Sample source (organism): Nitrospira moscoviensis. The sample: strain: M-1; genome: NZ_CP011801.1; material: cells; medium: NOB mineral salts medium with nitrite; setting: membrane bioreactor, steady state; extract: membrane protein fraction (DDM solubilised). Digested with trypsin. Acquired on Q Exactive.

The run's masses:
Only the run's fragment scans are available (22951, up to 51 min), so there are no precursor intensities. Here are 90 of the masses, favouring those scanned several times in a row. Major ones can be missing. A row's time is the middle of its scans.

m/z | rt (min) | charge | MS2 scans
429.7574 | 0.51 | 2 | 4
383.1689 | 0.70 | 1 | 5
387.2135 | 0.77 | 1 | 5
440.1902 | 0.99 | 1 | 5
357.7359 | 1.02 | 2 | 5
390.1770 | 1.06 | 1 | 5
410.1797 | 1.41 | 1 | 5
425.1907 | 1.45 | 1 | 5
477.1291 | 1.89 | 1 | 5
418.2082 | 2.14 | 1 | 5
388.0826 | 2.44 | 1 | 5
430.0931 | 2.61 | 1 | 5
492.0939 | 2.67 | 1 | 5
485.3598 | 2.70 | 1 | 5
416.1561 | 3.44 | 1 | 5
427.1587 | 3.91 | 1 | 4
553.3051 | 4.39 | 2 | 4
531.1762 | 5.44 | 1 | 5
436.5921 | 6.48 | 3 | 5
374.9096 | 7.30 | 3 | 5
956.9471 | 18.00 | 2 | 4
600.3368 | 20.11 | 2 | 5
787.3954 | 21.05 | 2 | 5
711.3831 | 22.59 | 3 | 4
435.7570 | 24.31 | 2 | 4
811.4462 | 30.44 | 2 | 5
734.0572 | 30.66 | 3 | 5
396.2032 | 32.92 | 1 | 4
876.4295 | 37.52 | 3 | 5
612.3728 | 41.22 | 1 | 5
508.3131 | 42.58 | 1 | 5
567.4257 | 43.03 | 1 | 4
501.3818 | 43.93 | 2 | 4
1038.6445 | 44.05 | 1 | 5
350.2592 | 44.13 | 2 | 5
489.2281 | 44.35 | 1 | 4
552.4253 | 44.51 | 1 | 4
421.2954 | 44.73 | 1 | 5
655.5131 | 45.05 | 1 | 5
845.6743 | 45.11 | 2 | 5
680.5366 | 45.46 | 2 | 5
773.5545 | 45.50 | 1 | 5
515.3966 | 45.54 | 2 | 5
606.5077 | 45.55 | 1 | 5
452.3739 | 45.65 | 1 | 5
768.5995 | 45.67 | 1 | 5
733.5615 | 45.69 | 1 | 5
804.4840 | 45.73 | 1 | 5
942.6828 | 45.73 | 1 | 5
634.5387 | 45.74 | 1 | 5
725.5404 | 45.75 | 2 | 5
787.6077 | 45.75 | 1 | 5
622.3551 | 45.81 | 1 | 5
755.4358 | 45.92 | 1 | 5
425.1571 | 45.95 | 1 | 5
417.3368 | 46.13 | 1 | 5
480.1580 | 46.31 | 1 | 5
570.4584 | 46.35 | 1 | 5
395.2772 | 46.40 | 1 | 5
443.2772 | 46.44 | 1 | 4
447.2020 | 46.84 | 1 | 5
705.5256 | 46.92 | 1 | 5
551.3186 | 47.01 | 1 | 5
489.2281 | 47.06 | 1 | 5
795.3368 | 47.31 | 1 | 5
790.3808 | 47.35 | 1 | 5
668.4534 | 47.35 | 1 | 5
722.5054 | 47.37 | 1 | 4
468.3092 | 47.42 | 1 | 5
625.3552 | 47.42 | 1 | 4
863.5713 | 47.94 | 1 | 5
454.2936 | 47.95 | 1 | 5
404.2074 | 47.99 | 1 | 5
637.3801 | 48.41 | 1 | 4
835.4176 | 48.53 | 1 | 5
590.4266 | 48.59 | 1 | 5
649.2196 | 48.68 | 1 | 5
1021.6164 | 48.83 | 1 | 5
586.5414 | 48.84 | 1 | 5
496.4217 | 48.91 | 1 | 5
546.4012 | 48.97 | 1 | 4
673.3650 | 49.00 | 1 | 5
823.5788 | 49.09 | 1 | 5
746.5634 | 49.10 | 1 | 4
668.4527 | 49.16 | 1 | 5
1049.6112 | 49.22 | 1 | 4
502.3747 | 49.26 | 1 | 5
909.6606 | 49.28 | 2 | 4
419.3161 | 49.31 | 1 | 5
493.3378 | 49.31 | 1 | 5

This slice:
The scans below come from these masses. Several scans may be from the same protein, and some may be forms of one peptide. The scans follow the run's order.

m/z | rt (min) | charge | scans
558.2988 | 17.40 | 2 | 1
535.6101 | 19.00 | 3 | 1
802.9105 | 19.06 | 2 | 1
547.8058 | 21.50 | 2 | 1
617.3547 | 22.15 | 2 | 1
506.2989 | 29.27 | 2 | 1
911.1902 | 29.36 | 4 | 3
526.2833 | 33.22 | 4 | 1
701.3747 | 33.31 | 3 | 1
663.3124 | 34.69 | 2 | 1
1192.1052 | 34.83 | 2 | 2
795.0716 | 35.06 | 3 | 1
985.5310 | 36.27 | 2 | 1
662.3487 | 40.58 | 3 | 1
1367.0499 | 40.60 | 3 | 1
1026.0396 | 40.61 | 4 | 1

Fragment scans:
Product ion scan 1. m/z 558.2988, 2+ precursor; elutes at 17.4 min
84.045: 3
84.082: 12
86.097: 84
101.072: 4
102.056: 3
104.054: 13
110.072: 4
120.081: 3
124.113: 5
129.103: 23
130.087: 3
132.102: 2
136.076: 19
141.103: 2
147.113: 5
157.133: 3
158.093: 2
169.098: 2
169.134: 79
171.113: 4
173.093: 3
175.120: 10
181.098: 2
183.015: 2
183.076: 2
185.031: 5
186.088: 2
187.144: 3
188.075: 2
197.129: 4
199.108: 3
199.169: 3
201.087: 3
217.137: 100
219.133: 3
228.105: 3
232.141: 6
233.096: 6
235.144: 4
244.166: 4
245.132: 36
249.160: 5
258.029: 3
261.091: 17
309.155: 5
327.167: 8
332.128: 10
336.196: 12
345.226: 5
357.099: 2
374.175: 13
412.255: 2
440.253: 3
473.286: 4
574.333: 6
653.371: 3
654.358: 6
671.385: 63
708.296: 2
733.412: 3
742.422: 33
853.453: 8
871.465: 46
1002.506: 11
Call: IMEAPTQLGR (confident)
Protein: Transporter (NITMOv2_1616, A0A0K2GAS0)
Peak identities: Imm-E-H2O 84.045, Imm-L/I 86.097, Imm-Q 101.072, Imm-E 102.056, Imm-M 104.054, int AP-CO 141.103, y(1)-NH3 158.093, int AP 169.098, int LG 171.113, int EA-CO 173.093, y(1) 175.120, int PT-H2O 181.098, int EA-H2O 183.076, int PT 199.108, int EA 201.087, a(2) 217.137, y(2) 232.141, int ME-CO 233.096, b(2) 245.132, int ME 261.091, int PTQ-H2O 309.155, int PTQ 327.167, int MEA 332.128, y(6)(2+) 336.196, y(3) 345.226, b(3) 374.175, int PTQL 440.253, y(4) 473.286, y(5) 574.333, y(6)-H2O 653.371, y(6)-NH3 654.358, y(6) 671.385, y(7) 742.422, y(8)-H2O 853.453, y(8) 871.465, y(9) 1002.506

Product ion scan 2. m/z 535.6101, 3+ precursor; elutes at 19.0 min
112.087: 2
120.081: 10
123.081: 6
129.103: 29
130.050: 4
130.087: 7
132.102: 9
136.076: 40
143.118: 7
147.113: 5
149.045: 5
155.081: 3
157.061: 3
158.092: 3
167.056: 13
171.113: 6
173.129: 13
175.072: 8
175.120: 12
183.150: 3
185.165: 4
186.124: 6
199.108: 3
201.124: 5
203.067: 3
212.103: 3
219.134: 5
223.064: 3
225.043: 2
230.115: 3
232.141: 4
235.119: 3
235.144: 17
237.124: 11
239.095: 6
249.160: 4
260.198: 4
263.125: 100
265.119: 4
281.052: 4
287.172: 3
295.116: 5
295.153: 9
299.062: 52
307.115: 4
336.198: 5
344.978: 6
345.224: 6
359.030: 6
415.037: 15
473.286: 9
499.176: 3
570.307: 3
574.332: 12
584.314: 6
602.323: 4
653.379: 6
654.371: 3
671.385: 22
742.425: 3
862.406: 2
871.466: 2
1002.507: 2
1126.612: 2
Call: DSTGKIMEAPTQLGR with an M+1 precursor (confident)
Protein: Transporter (NITMOv2_1616, A0A0K2GAS0)
Peak identities: Imm-R-NH3 112.087, y(1)-NH3 158.092, a(2) 175.072, y(1) 175.120, b(2) 203.067, y(2) 232.141, y(6)(2+) 336.198, y(3) 345.224, y(4) 473.286, y(5) 574.332, b(6)-H2O 584.314, b(6) 602.323, y(6)-H2O 653.379, y(6) 671.385, y(7) 742.425, b(8) 862.406, y(8) 871.466, y(9) 1002.507

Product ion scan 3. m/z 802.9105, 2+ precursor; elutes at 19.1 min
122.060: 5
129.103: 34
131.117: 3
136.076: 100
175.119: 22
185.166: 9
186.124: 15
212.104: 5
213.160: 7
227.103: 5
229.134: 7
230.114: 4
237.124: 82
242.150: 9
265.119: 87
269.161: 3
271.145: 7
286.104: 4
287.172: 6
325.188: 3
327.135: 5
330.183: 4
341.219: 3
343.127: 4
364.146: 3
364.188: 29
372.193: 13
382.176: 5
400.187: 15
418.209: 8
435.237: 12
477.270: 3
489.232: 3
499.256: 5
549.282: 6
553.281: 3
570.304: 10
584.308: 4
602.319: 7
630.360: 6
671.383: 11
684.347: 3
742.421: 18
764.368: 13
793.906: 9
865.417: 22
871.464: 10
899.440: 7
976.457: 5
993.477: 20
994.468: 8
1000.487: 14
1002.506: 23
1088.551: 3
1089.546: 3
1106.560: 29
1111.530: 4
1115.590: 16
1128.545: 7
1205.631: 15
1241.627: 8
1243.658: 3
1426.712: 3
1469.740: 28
Call: DSTGKIMEAPTQLGR with an M+1 precursor (fairly confident)
Protein: Transporter (NITMOv2_1616, A0A0K2GAS0)
Peak identities: y(1) 175.119, b(3)-H2O 286.104, b(4)-H2O 343.127, b(5) 489.232, b(6)-H2O 584.308, b(6) 602.319, y(6) 671.383, y(7) 742.421, y(8) 871.464, y(9) 1002.506, y(10) 1115.590

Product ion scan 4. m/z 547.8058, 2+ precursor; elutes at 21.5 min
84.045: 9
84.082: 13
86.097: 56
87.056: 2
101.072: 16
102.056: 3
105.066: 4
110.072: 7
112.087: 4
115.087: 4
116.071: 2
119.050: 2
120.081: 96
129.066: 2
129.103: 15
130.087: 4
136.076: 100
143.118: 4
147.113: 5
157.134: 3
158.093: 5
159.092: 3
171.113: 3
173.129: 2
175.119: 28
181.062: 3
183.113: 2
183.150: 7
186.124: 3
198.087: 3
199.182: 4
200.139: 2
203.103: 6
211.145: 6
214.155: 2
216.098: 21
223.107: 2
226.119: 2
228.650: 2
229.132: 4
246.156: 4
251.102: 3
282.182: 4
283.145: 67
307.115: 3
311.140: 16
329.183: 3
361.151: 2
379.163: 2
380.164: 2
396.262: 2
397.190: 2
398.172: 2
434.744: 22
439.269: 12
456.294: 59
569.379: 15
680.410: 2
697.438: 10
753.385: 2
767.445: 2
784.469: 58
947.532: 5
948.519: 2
Call: FYSQIPIAR (confident)
Protein: Transporter (NITMOv2_1616, A0A0K2GAS0)
Peak identities: Imm-Q-NH3 84.045, Imm-L/I 86.097, Imm-Q 101.072, Imm-R-NH3 112.087, Imm-F 120.081, Imm-Y 136.076, y(1)-NH3 158.093, y(1) 175.119, int IP-CO 183.150, int SQ-H2O 198.087, int IP 211.145, int SQ 216.098, int YS-CO 223.107, y(4)(2+) 228.650, y(2)-NH3 229.132, y(2) 246.156, int YS 251.102, int PIA 282.182, a(2) 283.145, b(2) 311.140, int SQI 329.183, int YSQ-H2O 361.151, int YSQ 379.163, b(3)-H2O 380.164, b(3) 398.172, y(4)-NH3 439.269, y(4) 456.294, y(5) 569.379, y(6)-NH3 680.410, y(6) 697.438, y(7)-NH3 767.445, y(7) 784.469, y(8) 947.532

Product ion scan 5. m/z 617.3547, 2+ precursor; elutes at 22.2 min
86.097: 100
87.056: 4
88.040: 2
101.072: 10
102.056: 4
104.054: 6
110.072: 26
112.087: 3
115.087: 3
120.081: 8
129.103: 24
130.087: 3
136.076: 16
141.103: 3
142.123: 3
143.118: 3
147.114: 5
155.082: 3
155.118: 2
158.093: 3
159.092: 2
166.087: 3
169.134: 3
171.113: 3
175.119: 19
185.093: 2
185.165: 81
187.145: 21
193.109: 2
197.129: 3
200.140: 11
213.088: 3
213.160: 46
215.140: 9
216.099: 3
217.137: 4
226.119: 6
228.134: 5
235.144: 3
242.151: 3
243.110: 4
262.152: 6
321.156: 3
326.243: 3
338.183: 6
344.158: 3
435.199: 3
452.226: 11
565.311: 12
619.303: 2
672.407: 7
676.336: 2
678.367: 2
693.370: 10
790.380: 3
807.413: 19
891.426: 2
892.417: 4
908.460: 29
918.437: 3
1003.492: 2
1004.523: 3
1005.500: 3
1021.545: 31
Call: LVLTNQLNYR (confident)
Protein: Transporter (NITMOv2_1616, A0A0K2GAS0)
Peak identities: Imm-L/I 86.097, Imm-N 87.056, Imm-Q 101.072, Imm-R-NH3 112.087, Imm-Y 136.076, y(1)-NH3 158.093, y(1) 175.119, a(2) 185.165, int LT-CO 187.145, int LT-H2O 197.129, int LN-CO 200.140, b(2) 213.160, int LT 215.140, int TN 216.099, int LN 228.134, int QL 242.151, int NQ 243.110, y(2)-NH3 321.156, b(3) 326.243, y(2) 338.183, int TNQ 344.158, y(3)-NH3 435.199, y(3) 452.226, y(4) 565.311, y(5) 693.370, y(6)-NH3 790.380, y(6) 807.413, y(7)-NH3 891.426, y(7) 908.460, y(8)-NH3 1004.523, y(8) 1021.545

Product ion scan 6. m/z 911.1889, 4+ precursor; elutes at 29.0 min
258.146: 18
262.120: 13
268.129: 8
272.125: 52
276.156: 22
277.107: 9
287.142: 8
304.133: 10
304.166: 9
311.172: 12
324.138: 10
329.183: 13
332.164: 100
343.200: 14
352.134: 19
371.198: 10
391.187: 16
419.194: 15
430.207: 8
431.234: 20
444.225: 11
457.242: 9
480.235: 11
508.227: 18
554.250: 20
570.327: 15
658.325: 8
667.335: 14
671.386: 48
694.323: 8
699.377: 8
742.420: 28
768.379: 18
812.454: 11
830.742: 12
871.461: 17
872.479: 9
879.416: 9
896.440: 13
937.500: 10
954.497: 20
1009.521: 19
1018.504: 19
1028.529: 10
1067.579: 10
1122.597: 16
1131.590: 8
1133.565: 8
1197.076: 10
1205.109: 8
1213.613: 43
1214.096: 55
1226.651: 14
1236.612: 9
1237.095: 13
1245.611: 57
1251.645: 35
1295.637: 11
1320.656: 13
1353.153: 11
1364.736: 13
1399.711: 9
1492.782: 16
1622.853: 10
Compared with scan 1, the neutral mass is about 2526.14 Da heavier. The peaks in common include that scan's y(6), y(7) and y(8).
Call: SMLVM(ox)GFGVDVPTGDTNERDSTGKIM(ox)EAPTQLGR (fairly confident)
Protein: Transporter (NITMOv2_1616, A0A0K2GAS0)
Peak identities: int GFG 262.120, int GVD 272.125, int VM(ox)G 304.133, a(3) 304.166, b(3) 332.164, int TQL 343.200, int M(ox)GF 352.134, int FGVD 419.194, b(4) 431.234, y(6) 671.386, y(7) 742.420, y(23)(3+) 830.742, y(8) 871.461, y(9) 1018.504, y(10) 1131.590, y(22)(2+) 1197.076, y(23)-H2O(2+) 1236.612, y(23)-NH3(2+) 1237.095, y(23)(2+) 1245.611
Probably co-isolated: AKEQIEILQTLYDEK [z=2] - y(2) 276.156, b(3) 329.183, y(3) 391.187, b(4) 457.242, y(4) 554.250, b(5) 570.327, y(5) 667.335, y(6) 768.379, b(7) 812.454, y(7) 896.440, y(8) 1009.521, y(10) 1251.645, y(11) 1364.736

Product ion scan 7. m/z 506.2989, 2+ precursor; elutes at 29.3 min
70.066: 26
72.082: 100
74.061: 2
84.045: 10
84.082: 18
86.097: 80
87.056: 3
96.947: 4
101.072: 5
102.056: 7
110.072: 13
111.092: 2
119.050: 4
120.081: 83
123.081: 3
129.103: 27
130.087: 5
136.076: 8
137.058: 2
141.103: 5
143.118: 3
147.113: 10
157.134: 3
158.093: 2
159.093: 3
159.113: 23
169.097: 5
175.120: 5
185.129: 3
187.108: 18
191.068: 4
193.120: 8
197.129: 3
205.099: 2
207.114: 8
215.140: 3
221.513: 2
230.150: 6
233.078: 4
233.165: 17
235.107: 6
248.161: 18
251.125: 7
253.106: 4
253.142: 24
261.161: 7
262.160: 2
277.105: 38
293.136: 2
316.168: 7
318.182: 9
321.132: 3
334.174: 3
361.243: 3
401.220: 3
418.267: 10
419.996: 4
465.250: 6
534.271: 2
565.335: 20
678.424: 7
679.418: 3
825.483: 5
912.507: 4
Call: VSFIFGITK (confident)
Protein: Transporter (NITMOv2_1616, A0A0K2GAS0)
Peak identities: Imm-V 72.082, Imm-T 74.061, Imm-K-NH3 84.082, Imm-L/I 86.097, Imm-F 120.081, y(1)-H2O 129.103, y(1)-NH3 130.087, y(1) 147.113, a(2) 159.113, b(2)-H2O 169.097, b(2) 187.108, int IT-H2O 197.129, int FG 205.099, int SF-CO 207.114, int IT 215.140, y(2)-H2O 230.150, int FI-CO 233.165, int SF 235.107, y(2) 248.161, int FI 261.161, b(3)-H2O 316.168, int IFG 318.182, b(3) 334.174, y(3) 361.243, y(4) 418.267, int FIFG 465.250, y(5) 565.335, y(6) 678.424, y(7) 825.483, y(8) 912.507

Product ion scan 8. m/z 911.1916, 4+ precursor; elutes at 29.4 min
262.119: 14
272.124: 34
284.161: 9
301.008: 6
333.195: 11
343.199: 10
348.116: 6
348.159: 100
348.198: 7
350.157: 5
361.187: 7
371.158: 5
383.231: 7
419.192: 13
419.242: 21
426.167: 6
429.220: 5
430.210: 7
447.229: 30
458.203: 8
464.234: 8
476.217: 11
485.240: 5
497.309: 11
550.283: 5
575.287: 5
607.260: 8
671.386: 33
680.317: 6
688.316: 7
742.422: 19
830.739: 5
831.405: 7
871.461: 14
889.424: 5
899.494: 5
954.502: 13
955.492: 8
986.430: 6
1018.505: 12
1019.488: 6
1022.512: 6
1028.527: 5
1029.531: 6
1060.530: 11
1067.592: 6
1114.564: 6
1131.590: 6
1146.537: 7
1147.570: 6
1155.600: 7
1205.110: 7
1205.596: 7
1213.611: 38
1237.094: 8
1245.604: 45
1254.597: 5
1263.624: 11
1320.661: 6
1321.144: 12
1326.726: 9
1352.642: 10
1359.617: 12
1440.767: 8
The same precursor as scan 6 and at about the same time. A modification may sit on another residue here, which would move the fragments between the two sites. Shared peaks include scan 6's y(6), y(7), y(8), y(9), y(10), y(23)(2+) and y(23)(3+).
Call: SM(ox)LVMGFGVDVPTGDTNERDSTGKIM(ox)EAPTQLGR (fairly confident)
Protein: Transporter (NITMOv2_1616, A0A0K2GAS0)
Peak identities: int GFG 262.119, int GVD 272.124, b(3)-CH4SO 284.161, int TQL 343.199, b(3) 348.159, int GFGV 361.187, int PTGD 371.158, b(4)-CH4SO 383.231, int FGVD 419.192, b(4)-H2O 429.220, b(4) 447.229, y(6) 671.386, y(7) 742.422, y(23)(3+) 830.739, y(8) 871.461, y(9)-CH4SO 954.502, y(9) 1018.505, y(19)-CH4SO(2+) 1028.527, y(19)(2+) 1060.530, y(10)-CH4SO 1067.592, y(10)-NH3 1114.564, y(10) 1131.590, y(23)-CH4SO(2+) 1213.611, y(23)-NH3(2+) 1237.094, y(23)(2+) 1245.604, y(25)-CH4SO(2+) 1320.661, y(25)(2+) 1352.642

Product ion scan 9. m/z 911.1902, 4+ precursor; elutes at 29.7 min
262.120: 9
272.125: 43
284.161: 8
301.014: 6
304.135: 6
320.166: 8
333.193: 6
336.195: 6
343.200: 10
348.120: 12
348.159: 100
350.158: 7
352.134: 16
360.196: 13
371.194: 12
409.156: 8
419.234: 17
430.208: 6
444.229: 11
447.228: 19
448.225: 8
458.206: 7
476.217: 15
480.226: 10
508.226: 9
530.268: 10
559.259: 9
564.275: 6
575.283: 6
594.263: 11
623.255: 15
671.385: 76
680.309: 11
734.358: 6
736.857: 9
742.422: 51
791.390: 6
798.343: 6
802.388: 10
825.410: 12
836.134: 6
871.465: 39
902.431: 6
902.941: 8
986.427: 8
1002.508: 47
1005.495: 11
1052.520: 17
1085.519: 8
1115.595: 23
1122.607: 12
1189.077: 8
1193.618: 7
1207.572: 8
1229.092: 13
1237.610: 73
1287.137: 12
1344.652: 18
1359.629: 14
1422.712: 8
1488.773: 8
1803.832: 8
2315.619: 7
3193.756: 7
The same precursor as scan 6. A modification may sit on another residue here, which would move the fragments between the two sites. The peaks in common include scan 6's y(6), y(7) and y(8).
Call: SM(ox)LVM(ox)GFGVDVPTGDTNERDSTGKIMEAPTQLGR (fairly confident)
Protein: Transporter (NITMOv2_1616, A0A0K2GAS0)
Peak identities: int GFG 262.120, int GVD 272.125, b(3)-CH4SO 284.161, int VM(ox)G 304.135, a(3) 320.166, y(6)(2+) 336.195, int TQL 343.200, b(3) 348.159, int M(ox)GF 352.134, int M(ox)LV 360.196, int GVDV 371.194, int M(ox)GFG 409.156, a(4) 419.234, b(4) 447.228, b(5)-CH4SO 530.268, b(5) 594.263, y(6) 671.385, b(7)-CH4SO 734.358, y(7) 742.422, y(23)(3+) 825.410, y(8) 871.465, y(9) 1002.508, y(19)(2+) 1052.520, y(10) 1115.595, y(22)(2+) 1189.077, y(23)-NH3(2+) 1229.092, y(23)(2+) 1237.610, y(24)(2+) 1287.137, y(25)(2+) 1344.652, y(27)(2+) 1422.712, y(14) 1488.773

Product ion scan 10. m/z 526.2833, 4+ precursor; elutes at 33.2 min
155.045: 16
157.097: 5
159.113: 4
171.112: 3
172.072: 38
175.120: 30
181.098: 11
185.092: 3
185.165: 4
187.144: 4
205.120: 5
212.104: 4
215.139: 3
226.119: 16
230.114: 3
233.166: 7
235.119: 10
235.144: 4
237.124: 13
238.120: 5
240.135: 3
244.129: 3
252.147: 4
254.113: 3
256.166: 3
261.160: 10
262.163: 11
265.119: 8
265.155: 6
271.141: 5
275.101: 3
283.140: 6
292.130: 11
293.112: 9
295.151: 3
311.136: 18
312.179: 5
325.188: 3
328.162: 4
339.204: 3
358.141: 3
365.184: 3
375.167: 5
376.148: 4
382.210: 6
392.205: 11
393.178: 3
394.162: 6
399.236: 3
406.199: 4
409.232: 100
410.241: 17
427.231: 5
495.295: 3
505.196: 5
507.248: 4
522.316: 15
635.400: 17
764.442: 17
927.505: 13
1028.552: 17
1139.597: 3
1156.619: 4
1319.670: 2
Call: GNVGVIGSVYQTYELIPHR (confident)
Protein: Transporter (NITMOv2_1616, A0A0K2GAS0)
Peak identities: b(2)-NH3 155.045, int VG 157.097, int IG 171.112, b(2) 172.072, y(1) 175.120, y(3)(2+) 205.120, int QT-H2O 212.104, int GSV-H2O 226.119, int QT 230.114, int PH 235.119, int TY-CO 237.124, int GSV 244.129, b(3)-NH3 254.113, int VGV 256.166, int TY 265.119, b(3) 271.141, int YE-H2O 275.101, int YQ 292.130, int YE 293.112, y(2)-NH3 295.151, b(4)-NH3 311.136, y(2) 312.179, b(4) 328.162, int YQT-H2O 375.167, y(3)-NH3 392.205, int YQT 393.178, int TYE 394.162, a(5) 399.236, int YEL 406.199, y(3) 409.232, b(5) 427.231, int TYEL 507.248, y(4) 522.316, y(5) 635.400, y(6) 764.442, y(7) 927.505, y(8) 1028.552, y(9)-NH3 1139.597, y(9) 1156.619, y(10) 1319.670

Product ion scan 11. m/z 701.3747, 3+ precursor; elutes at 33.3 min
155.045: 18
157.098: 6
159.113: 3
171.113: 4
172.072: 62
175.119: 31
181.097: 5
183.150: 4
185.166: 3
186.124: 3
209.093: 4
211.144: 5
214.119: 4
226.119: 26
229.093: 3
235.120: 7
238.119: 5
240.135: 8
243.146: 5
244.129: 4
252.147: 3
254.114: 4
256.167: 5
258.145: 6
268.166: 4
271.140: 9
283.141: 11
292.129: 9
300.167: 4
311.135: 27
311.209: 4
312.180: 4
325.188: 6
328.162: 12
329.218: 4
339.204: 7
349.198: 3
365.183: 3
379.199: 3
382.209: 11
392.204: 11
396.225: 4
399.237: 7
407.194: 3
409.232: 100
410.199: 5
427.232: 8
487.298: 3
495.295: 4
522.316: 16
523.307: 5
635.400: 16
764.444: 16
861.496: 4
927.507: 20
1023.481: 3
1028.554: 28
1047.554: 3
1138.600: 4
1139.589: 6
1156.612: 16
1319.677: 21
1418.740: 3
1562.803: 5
Same neutral mass as scan 10, at another charge and at about the same time. The peaks in common include scan 10's y(3), y(4), y(5), y(6), y(7), y(8), y(9) and y(10).
Call: GNVGVIGSVYQTYELIPHR (confident)
Protein: Transporter (NITMOv2_1616, A0A0K2GAS0)
Peak identities: b(2)-NH3 155.045, int VG 157.098, int IG 171.113, b(2) 172.072, y(1) 175.119, int IP-CO 183.150, int NV-CO 186.124, int IP 211.144, int NV 214.119, int GSV-H2O 226.119, int PH 235.120, int IGS-H2O 240.135, a(3) 243.146, int GSV 244.129, b(3)-NH3 254.114, int VGV 256.167, int IGS 258.145, b(3) 271.140, int YQ 292.129, a(4) 300.167, b(4)-NH3 311.135, y(2) 312.180, b(4) 328.162, y(3)-NH3 392.204, a(5) 399.237, int GSVY 407.194, y(3) 409.232, b(5) 427.232, y(4) 522.316, y(5) 635.400, y(6) 764.444, y(7) 927.507, y(8) 1028.554, y(9)-H2O 1138.600, y(9)-NH3 1139.589, y(9) 1156.612, y(10) 1319.677, y(11) 1418.740, y(13) 1562.803

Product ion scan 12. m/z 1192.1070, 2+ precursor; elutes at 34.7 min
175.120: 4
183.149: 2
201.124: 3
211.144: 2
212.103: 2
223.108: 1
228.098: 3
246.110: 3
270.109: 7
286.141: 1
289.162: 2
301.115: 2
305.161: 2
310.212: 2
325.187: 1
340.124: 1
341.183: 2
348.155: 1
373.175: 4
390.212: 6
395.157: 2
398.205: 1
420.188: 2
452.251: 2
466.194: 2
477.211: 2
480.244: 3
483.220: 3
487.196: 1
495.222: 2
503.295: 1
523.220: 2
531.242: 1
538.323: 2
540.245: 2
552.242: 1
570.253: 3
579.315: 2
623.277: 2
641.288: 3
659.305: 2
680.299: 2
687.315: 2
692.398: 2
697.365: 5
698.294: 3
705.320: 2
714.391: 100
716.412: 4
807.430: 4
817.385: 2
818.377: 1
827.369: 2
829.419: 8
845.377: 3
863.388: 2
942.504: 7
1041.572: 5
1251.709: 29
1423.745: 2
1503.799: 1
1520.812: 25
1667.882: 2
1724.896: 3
Call: SASLGDGAGFPGDPIVLDPNITNR (confident)
Protein: Transporter (NITMOv2_1616, A0A0K2GAS0)
Peak identities: y(1) 175.120, int PI-CO 183.149, int SL 201.124, int PI 211.144, int PN 212.103, b(3)-H2O 228.098, b(3) 246.110, int PGD 270.109, int LGD 286.141, y(2) 289.162, int GDGA 301.115, int PIV 310.212, int PNI 325.187, b(4)-H2O 341.183, int SLGD 373.175, y(3) 390.212, b(5)-H2O 398.205, int PGDPI 480.244, y(4) 503.295, b(6) 531.242, int PIVLD 538.323, b(7)-H2O 570.253, int PGDPIV 579.315, b(8)-H2O 641.288, b(8) 659.305, y(6)-NH3 697.365, y(6) 714.391, y(7) 829.419, b(10)-H2O 845.377, b(10) 863.388, y(8) 942.504, y(9) 1041.572, y(11) 1251.709, y(14) 1520.812, y(15) 1667.882, y(16) 1724.896

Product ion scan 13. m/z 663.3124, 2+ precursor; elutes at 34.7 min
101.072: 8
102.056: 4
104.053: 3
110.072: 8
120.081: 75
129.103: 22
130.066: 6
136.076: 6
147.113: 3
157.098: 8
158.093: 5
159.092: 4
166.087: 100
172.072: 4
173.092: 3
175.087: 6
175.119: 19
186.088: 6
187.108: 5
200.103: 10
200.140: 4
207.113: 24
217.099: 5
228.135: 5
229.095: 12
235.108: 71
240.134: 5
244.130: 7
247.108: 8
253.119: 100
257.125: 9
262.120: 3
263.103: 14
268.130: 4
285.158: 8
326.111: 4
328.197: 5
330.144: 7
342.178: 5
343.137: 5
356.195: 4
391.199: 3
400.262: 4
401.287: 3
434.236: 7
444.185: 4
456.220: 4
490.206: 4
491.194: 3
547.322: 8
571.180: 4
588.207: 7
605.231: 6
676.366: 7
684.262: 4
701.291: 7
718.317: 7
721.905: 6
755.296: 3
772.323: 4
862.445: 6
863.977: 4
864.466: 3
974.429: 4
Call: DFNNNLAQGVSF (confident)
Protein: Transporter (NITMOv2_1616, A0A0K2GAS0)
Peak identities: Imm-Q 101.072, Imm-F 120.081, int GV-CO 129.103, int GV 157.098, int QG-CO 158.093, y(1) 166.087, int QG 186.088, int VS 187.108, int AQ 200.103, int NL-CO 200.140, int NL 228.135, int NN 229.095, a(2) 235.108, int GVS 244.130, y(2) 253.119, int AQG 257.125, int FN 262.120, b(2) 263.103, int QGV 285.158, int NNL 342.178, int NNN 343.137, int AQGV 356.195, y(4)-H2O 391.199, int NNNL 456.220, int FNNN 490.206, b(4) 491.194, b(5)-NH3 588.207, b(5) 605.231, b(6)-NH3 701.291, b(6) 718.317, b(7)-NH3 772.323, b(9) 974.429

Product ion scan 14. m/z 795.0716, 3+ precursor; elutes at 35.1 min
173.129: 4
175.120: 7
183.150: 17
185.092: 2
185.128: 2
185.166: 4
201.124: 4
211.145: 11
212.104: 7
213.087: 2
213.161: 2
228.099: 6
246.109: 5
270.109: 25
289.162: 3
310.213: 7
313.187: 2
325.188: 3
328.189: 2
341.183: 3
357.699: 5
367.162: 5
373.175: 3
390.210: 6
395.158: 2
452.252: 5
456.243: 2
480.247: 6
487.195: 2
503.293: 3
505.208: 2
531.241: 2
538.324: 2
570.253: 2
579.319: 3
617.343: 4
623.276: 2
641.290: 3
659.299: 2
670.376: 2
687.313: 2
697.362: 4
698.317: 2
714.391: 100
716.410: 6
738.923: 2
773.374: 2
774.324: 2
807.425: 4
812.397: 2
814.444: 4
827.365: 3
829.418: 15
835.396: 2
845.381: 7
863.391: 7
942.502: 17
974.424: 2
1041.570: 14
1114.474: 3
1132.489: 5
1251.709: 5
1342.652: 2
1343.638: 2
Same neutral mass as scan 12, at another charge and at about the same time. The peaks in common include that scan's y(2), y(3), y(4), y(6), y(7), y(8), y(9) and y(11).
Call: SASLGDGAGFPGDPIVLDPNITNR (confident)
Protein: Transporter (NITMOv2_1616, A0A0K2GAS0)
Peak identities: int SL-CO 173.129, y(1) 175.120, int PI-CO 183.150, int DP-CO 185.092, int IV-CO 185.166, int SL 201.124, int PI 211.145, int PN 212.104, int DP 213.087, int IV 213.161, b(3)-H2O 228.099, b(3) 246.109, int PGD 270.109, y(2) 289.162, int PIV 310.213, int PNI 325.188, int VLD 328.189, b(4)-H2O 341.183, y(6)(2+) 357.699, int PGDP 367.162, int SLGD 373.175, y(3) 390.210, int PGDPI 480.247, y(4) 503.293, b(6) 531.241, int PIVLD 538.324, b(7)-H2O 570.253, int PGDPIV 579.319, y(5) 617.343, b(8)-H2O 641.290, b(8) 659.299, y(6)-NH3 697.362, b(9)-H2O 698.317, y(6) 714.391, y(7)-NH3 812.397, y(7) 829.418, a(10) 835.396, b(10)-H2O 845.381, b(10) 863.391, y(8) 942.502, y(9) 1041.570, b(13)-H2O 1114.474, b(13) 1132.489, y(11) 1251.709

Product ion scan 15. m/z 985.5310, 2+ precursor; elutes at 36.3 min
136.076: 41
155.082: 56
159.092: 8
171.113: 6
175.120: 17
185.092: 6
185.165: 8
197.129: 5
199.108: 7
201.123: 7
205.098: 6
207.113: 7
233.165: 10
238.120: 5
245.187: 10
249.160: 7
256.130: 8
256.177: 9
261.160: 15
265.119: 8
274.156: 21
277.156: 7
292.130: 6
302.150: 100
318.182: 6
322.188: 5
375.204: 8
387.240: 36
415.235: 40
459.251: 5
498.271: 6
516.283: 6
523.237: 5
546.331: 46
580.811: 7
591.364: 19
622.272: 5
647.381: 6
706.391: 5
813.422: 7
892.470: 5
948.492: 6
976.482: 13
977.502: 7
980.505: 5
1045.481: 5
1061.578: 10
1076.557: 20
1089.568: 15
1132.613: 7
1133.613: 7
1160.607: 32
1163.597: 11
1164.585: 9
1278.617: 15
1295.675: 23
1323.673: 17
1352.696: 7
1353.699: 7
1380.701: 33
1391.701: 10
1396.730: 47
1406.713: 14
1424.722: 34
Call: RVPNTGSTYLAYTPGFLI (fairly confident)
Protein: Transporter (NITMOv2_1616, A0A0K2GAS0)
Peak identities: Imm-Y 136.076, int TPG-H2O 238.120, y(2) 245.187, int TPG 256.130, b(2) 256.177, int PGF 302.150, int GFL 318.182, int PGFL 415.235, y(5) 546.331, b(11)(2+) 580.811, y(6) 647.381, b(8) 813.422, a(9) 948.492, b(9) 976.482, a(10) 1061.578, b(10) 1089.568, a(11) 1132.613, a(11)+i 1133.613, b(11) 1160.607, a(12) 1295.675, b(12) 1323.673, a(13) 1396.730, b(13)-H2O 1406.713, b(13) 1424.722

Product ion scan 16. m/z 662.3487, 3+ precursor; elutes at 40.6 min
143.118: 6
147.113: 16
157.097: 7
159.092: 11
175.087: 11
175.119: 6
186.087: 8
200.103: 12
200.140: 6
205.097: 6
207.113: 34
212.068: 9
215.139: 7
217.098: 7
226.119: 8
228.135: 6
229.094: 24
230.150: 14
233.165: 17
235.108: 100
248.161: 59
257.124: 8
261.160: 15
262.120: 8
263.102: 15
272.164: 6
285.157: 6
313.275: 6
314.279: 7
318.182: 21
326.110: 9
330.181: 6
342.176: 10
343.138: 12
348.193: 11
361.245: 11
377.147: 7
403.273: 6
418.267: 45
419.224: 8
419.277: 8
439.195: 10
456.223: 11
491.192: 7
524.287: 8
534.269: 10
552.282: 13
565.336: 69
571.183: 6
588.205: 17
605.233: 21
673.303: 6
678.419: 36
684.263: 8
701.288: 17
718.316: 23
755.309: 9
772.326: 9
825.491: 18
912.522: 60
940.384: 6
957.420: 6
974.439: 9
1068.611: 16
Relative to scan 13, this peptide measures about 659.41 Da heavier. Shared peaks include that scan's b(2), b(4), b(5), b(6) and b(9). Shifted by that mass: that scan's y(1) to 825.491 (y(7) here), y(2) to 912.522 (y(8) here).
Call: DFNNNLAQGVSFIFGITK (fairly confident)
Protein: Transporter (NITMOv2_1616, A0A0K2GAS0)
Peak identities: y(1) 147.113, int GV 157.097, int QG 186.087, int AQ 200.103, int NL-CO 200.140, int FG 205.097, int IT 215.139, int NL 228.135, int NN 229.094, y(2)-H2O 230.150, int FI-CO 233.165, a(2) 235.108, y(2) 248.161, int AQG 257.124, int FI 261.160, int FN 262.120, b(2) 263.102, int QGV 285.157, int IFG 318.182, int SFI-H2O 330.181, int NNL 342.176, int NNN 343.138, int SFI 348.193, y(3) 361.245, b(3) 377.147, y(4) 418.267, int NNNL 456.223, b(4) 491.192, y(5) 565.336, b(5)-NH3 588.205, b(5) 605.233, y(6) 678.419, b(6)-NH3 701.288, b(6) 718.316, b(7)-NH3 772.326, y(7) 825.491, y(8) 912.522, b(9) 974.439, y(10) 1068.611

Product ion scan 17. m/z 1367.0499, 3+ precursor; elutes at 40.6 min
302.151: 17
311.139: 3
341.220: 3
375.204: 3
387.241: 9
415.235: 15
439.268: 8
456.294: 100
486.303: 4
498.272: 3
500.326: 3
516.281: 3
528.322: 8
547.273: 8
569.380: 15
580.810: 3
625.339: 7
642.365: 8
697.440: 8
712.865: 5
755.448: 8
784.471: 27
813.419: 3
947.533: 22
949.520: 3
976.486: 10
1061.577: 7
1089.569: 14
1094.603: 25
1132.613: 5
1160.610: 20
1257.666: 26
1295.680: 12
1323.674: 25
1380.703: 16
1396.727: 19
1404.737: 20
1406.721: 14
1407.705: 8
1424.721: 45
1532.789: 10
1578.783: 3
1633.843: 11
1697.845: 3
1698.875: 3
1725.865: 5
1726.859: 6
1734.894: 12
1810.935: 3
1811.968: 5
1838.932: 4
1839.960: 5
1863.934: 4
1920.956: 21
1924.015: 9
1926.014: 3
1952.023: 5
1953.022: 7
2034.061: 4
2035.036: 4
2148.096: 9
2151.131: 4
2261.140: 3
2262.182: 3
Against scan 15, the neutral mass is about 2129.08 Da heavier. Recurring here: that scan's b(8), b(9), b(10), b(11), b(11)(2+), b(12) and b(13).
Call: RVPNTGSTYLAYTPGFLINLGETTQFYFYSQIPIAR (fairly confident)
Protein: Transporter (NITMOv2_1616, A0A0K2GAS0)
Peak identities: int PGF 302.151, int FY 311.139, int LIN 341.220, int PGFL 415.235, y(4)-NH3 439.268, y(4) 456.294, int PGFLI 528.322, y(5) 569.380, b(11)(2+) 580.810, b(6) 625.339, int PGFLIN 642.365, y(6) 697.440, b(13)(2+) 712.865, y(7) 784.471, b(8) 813.419, y(8) 947.533, b(9) 976.486, a(10) 1061.577, b(10) 1089.569, y(9) 1094.603, a(11) 1132.613, b(11) 1160.610, y(10) 1257.666, a(12) 1295.680, b(12) 1323.674, a(13) 1396.727, y(11) 1404.737, b(13)-H2O 1406.721, b(13)-NH3 1407.705, b(13) 1424.721, y(12) 1532.789, b(15) 1578.783, y(13) 1633.843, b(16) 1725.865, b(16)+i 1726.859, y(14) 1734.894, y(15) 1863.934, y(16) 1920.956, b(18) 1952.023, b(18)+i 1953.022, y(18) 2148.096

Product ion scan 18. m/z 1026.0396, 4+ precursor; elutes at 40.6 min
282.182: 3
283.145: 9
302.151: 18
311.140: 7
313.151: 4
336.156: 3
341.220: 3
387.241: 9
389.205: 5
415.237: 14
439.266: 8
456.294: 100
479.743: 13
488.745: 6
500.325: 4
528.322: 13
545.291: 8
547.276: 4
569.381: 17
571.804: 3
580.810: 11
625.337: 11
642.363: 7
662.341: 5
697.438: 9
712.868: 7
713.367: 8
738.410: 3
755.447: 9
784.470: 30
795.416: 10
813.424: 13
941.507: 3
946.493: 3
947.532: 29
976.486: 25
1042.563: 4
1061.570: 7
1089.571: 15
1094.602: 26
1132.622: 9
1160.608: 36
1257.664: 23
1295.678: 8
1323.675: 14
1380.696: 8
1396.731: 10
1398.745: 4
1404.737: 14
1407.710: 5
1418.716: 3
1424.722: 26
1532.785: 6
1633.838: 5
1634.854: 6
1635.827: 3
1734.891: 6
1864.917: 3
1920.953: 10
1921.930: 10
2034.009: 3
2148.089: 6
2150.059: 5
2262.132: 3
Call: RVPNTGSTYLAYTPGFLINLGETTQFYFYSQIPIAR with an M+2 precursor (fairly confident)
Protein: Transporter (NITMOv2_1616, A0A0K2GAS0)
Peak identities: int PIA 282.182, int FY-CO 283.145, int PGF 302.151, int FY 311.140, int PNT 313.151, int AYT 336.156, int LIN 341.220, int PGFL 415.237, y(4)-NH3 439.266, y(4) 456.294, b(9)-H2O(2+) 479.743, b(9)(2+) 488.745, int PGFLI 528.322, b(10)(2+) 545.291, y(5) 569.381, b(11)-H2O(2+) 571.804, b(11)(2+) 580.810, b(6) 625.337, int PGFLIN 642.363, b(12)(2+) 662.341, y(6) 697.438, b(13)(2+) 712.868, b(13)(2+)+i 713.367, y(7) 784.470, b(8)-H2O 795.416, b(8) 813.424, y(8) 947.532, b(9) 976.486, a(10) 1061.570, b(10) 1089.571, y(9) 1094.602, a(11) 1132.622, b(11) 1160.608, y(10) 1257.664, a(12) 1295.678, b(12) 1323.675, a(13) 1396.731, y(11) 1404.737, b(13)-NH3 1407.710, b(13) 1424.722, y(12) 1532.785, y(13) 1633.838, y(28)-H2O(2+) 1634.854, y(14) 1734.891, y(16) 1920.953, y(18) 2148.089

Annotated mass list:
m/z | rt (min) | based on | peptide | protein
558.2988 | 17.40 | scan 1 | IMEAPTQLGR | Transporter (A0A0K2GAS0)
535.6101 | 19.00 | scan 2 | DSTGKIMEAPTQLGR with an M+1 precursor | Transporter (A0A0K2GAS0)
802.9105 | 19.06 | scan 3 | DSTGKIMEAPTQLGR with an M+1 precursor | Transporter (A0A0K2GAS0)
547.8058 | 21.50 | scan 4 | FYSQIPIAR | Transporter (A0A0K2GAS0)
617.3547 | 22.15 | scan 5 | LVLTNQLNYR | Transporter (A0A0K2GAS0)
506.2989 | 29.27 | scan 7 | VSFIFGITK | Transporter (A0A0K2GAS0)
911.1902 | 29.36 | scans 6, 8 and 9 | SM(ox)LVM(ox)GFGVDVPTGDTNERDSTGKIMEAPTQLGR | Transporter (A0A0K2GAS0)
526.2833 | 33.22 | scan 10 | GNVGVIGSVYQTYELIPHR | Transporter (A0A0K2GAS0)
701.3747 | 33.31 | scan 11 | GNVGVIGSVYQTYELIPHR | Transporter (A0A0K2GAS0)
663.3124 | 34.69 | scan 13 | DFNNNLAQGVSF | Transporter (A0A0K2GAS0)
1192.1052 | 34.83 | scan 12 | SASLGDGAGFPGDPIVLDPNITNR | Transporter (A0A0K2GAS0)
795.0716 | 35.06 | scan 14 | SASLGDGAGFPGDPIVLDPNITNR | Transporter (A0A0K2GAS0)
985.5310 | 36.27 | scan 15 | RVPNTGSTYLAYTPGFLI | Transporter (A0A0K2GAS0)
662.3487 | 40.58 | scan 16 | DFNNNLAQGVSFIFGITK | Transporter (A0A0K2GAS0)
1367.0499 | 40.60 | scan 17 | RVPNTGSTYLAYTPGFLINLGETTQFYFYSQIPIAR | Transporter (A0A0K2GAS0)
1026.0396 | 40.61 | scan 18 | RVPNTGSTYLAYTPGFLINLGETTQFYFYSQIPIAR with an M+2 precursor | Transporter (A0A0K2GAS0)

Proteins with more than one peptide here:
- Scans 1, 2, 3, 4, 5, 6, 7, 8, 9, 10, 11, 12, 13, 14, 15, 16, 17 and 18: 12 peptides of Transporter (NITMOv2_1616, A0A0K2GAS0). These scans cover residues 163-215, 254-263 and 277-354 of its 361 residues.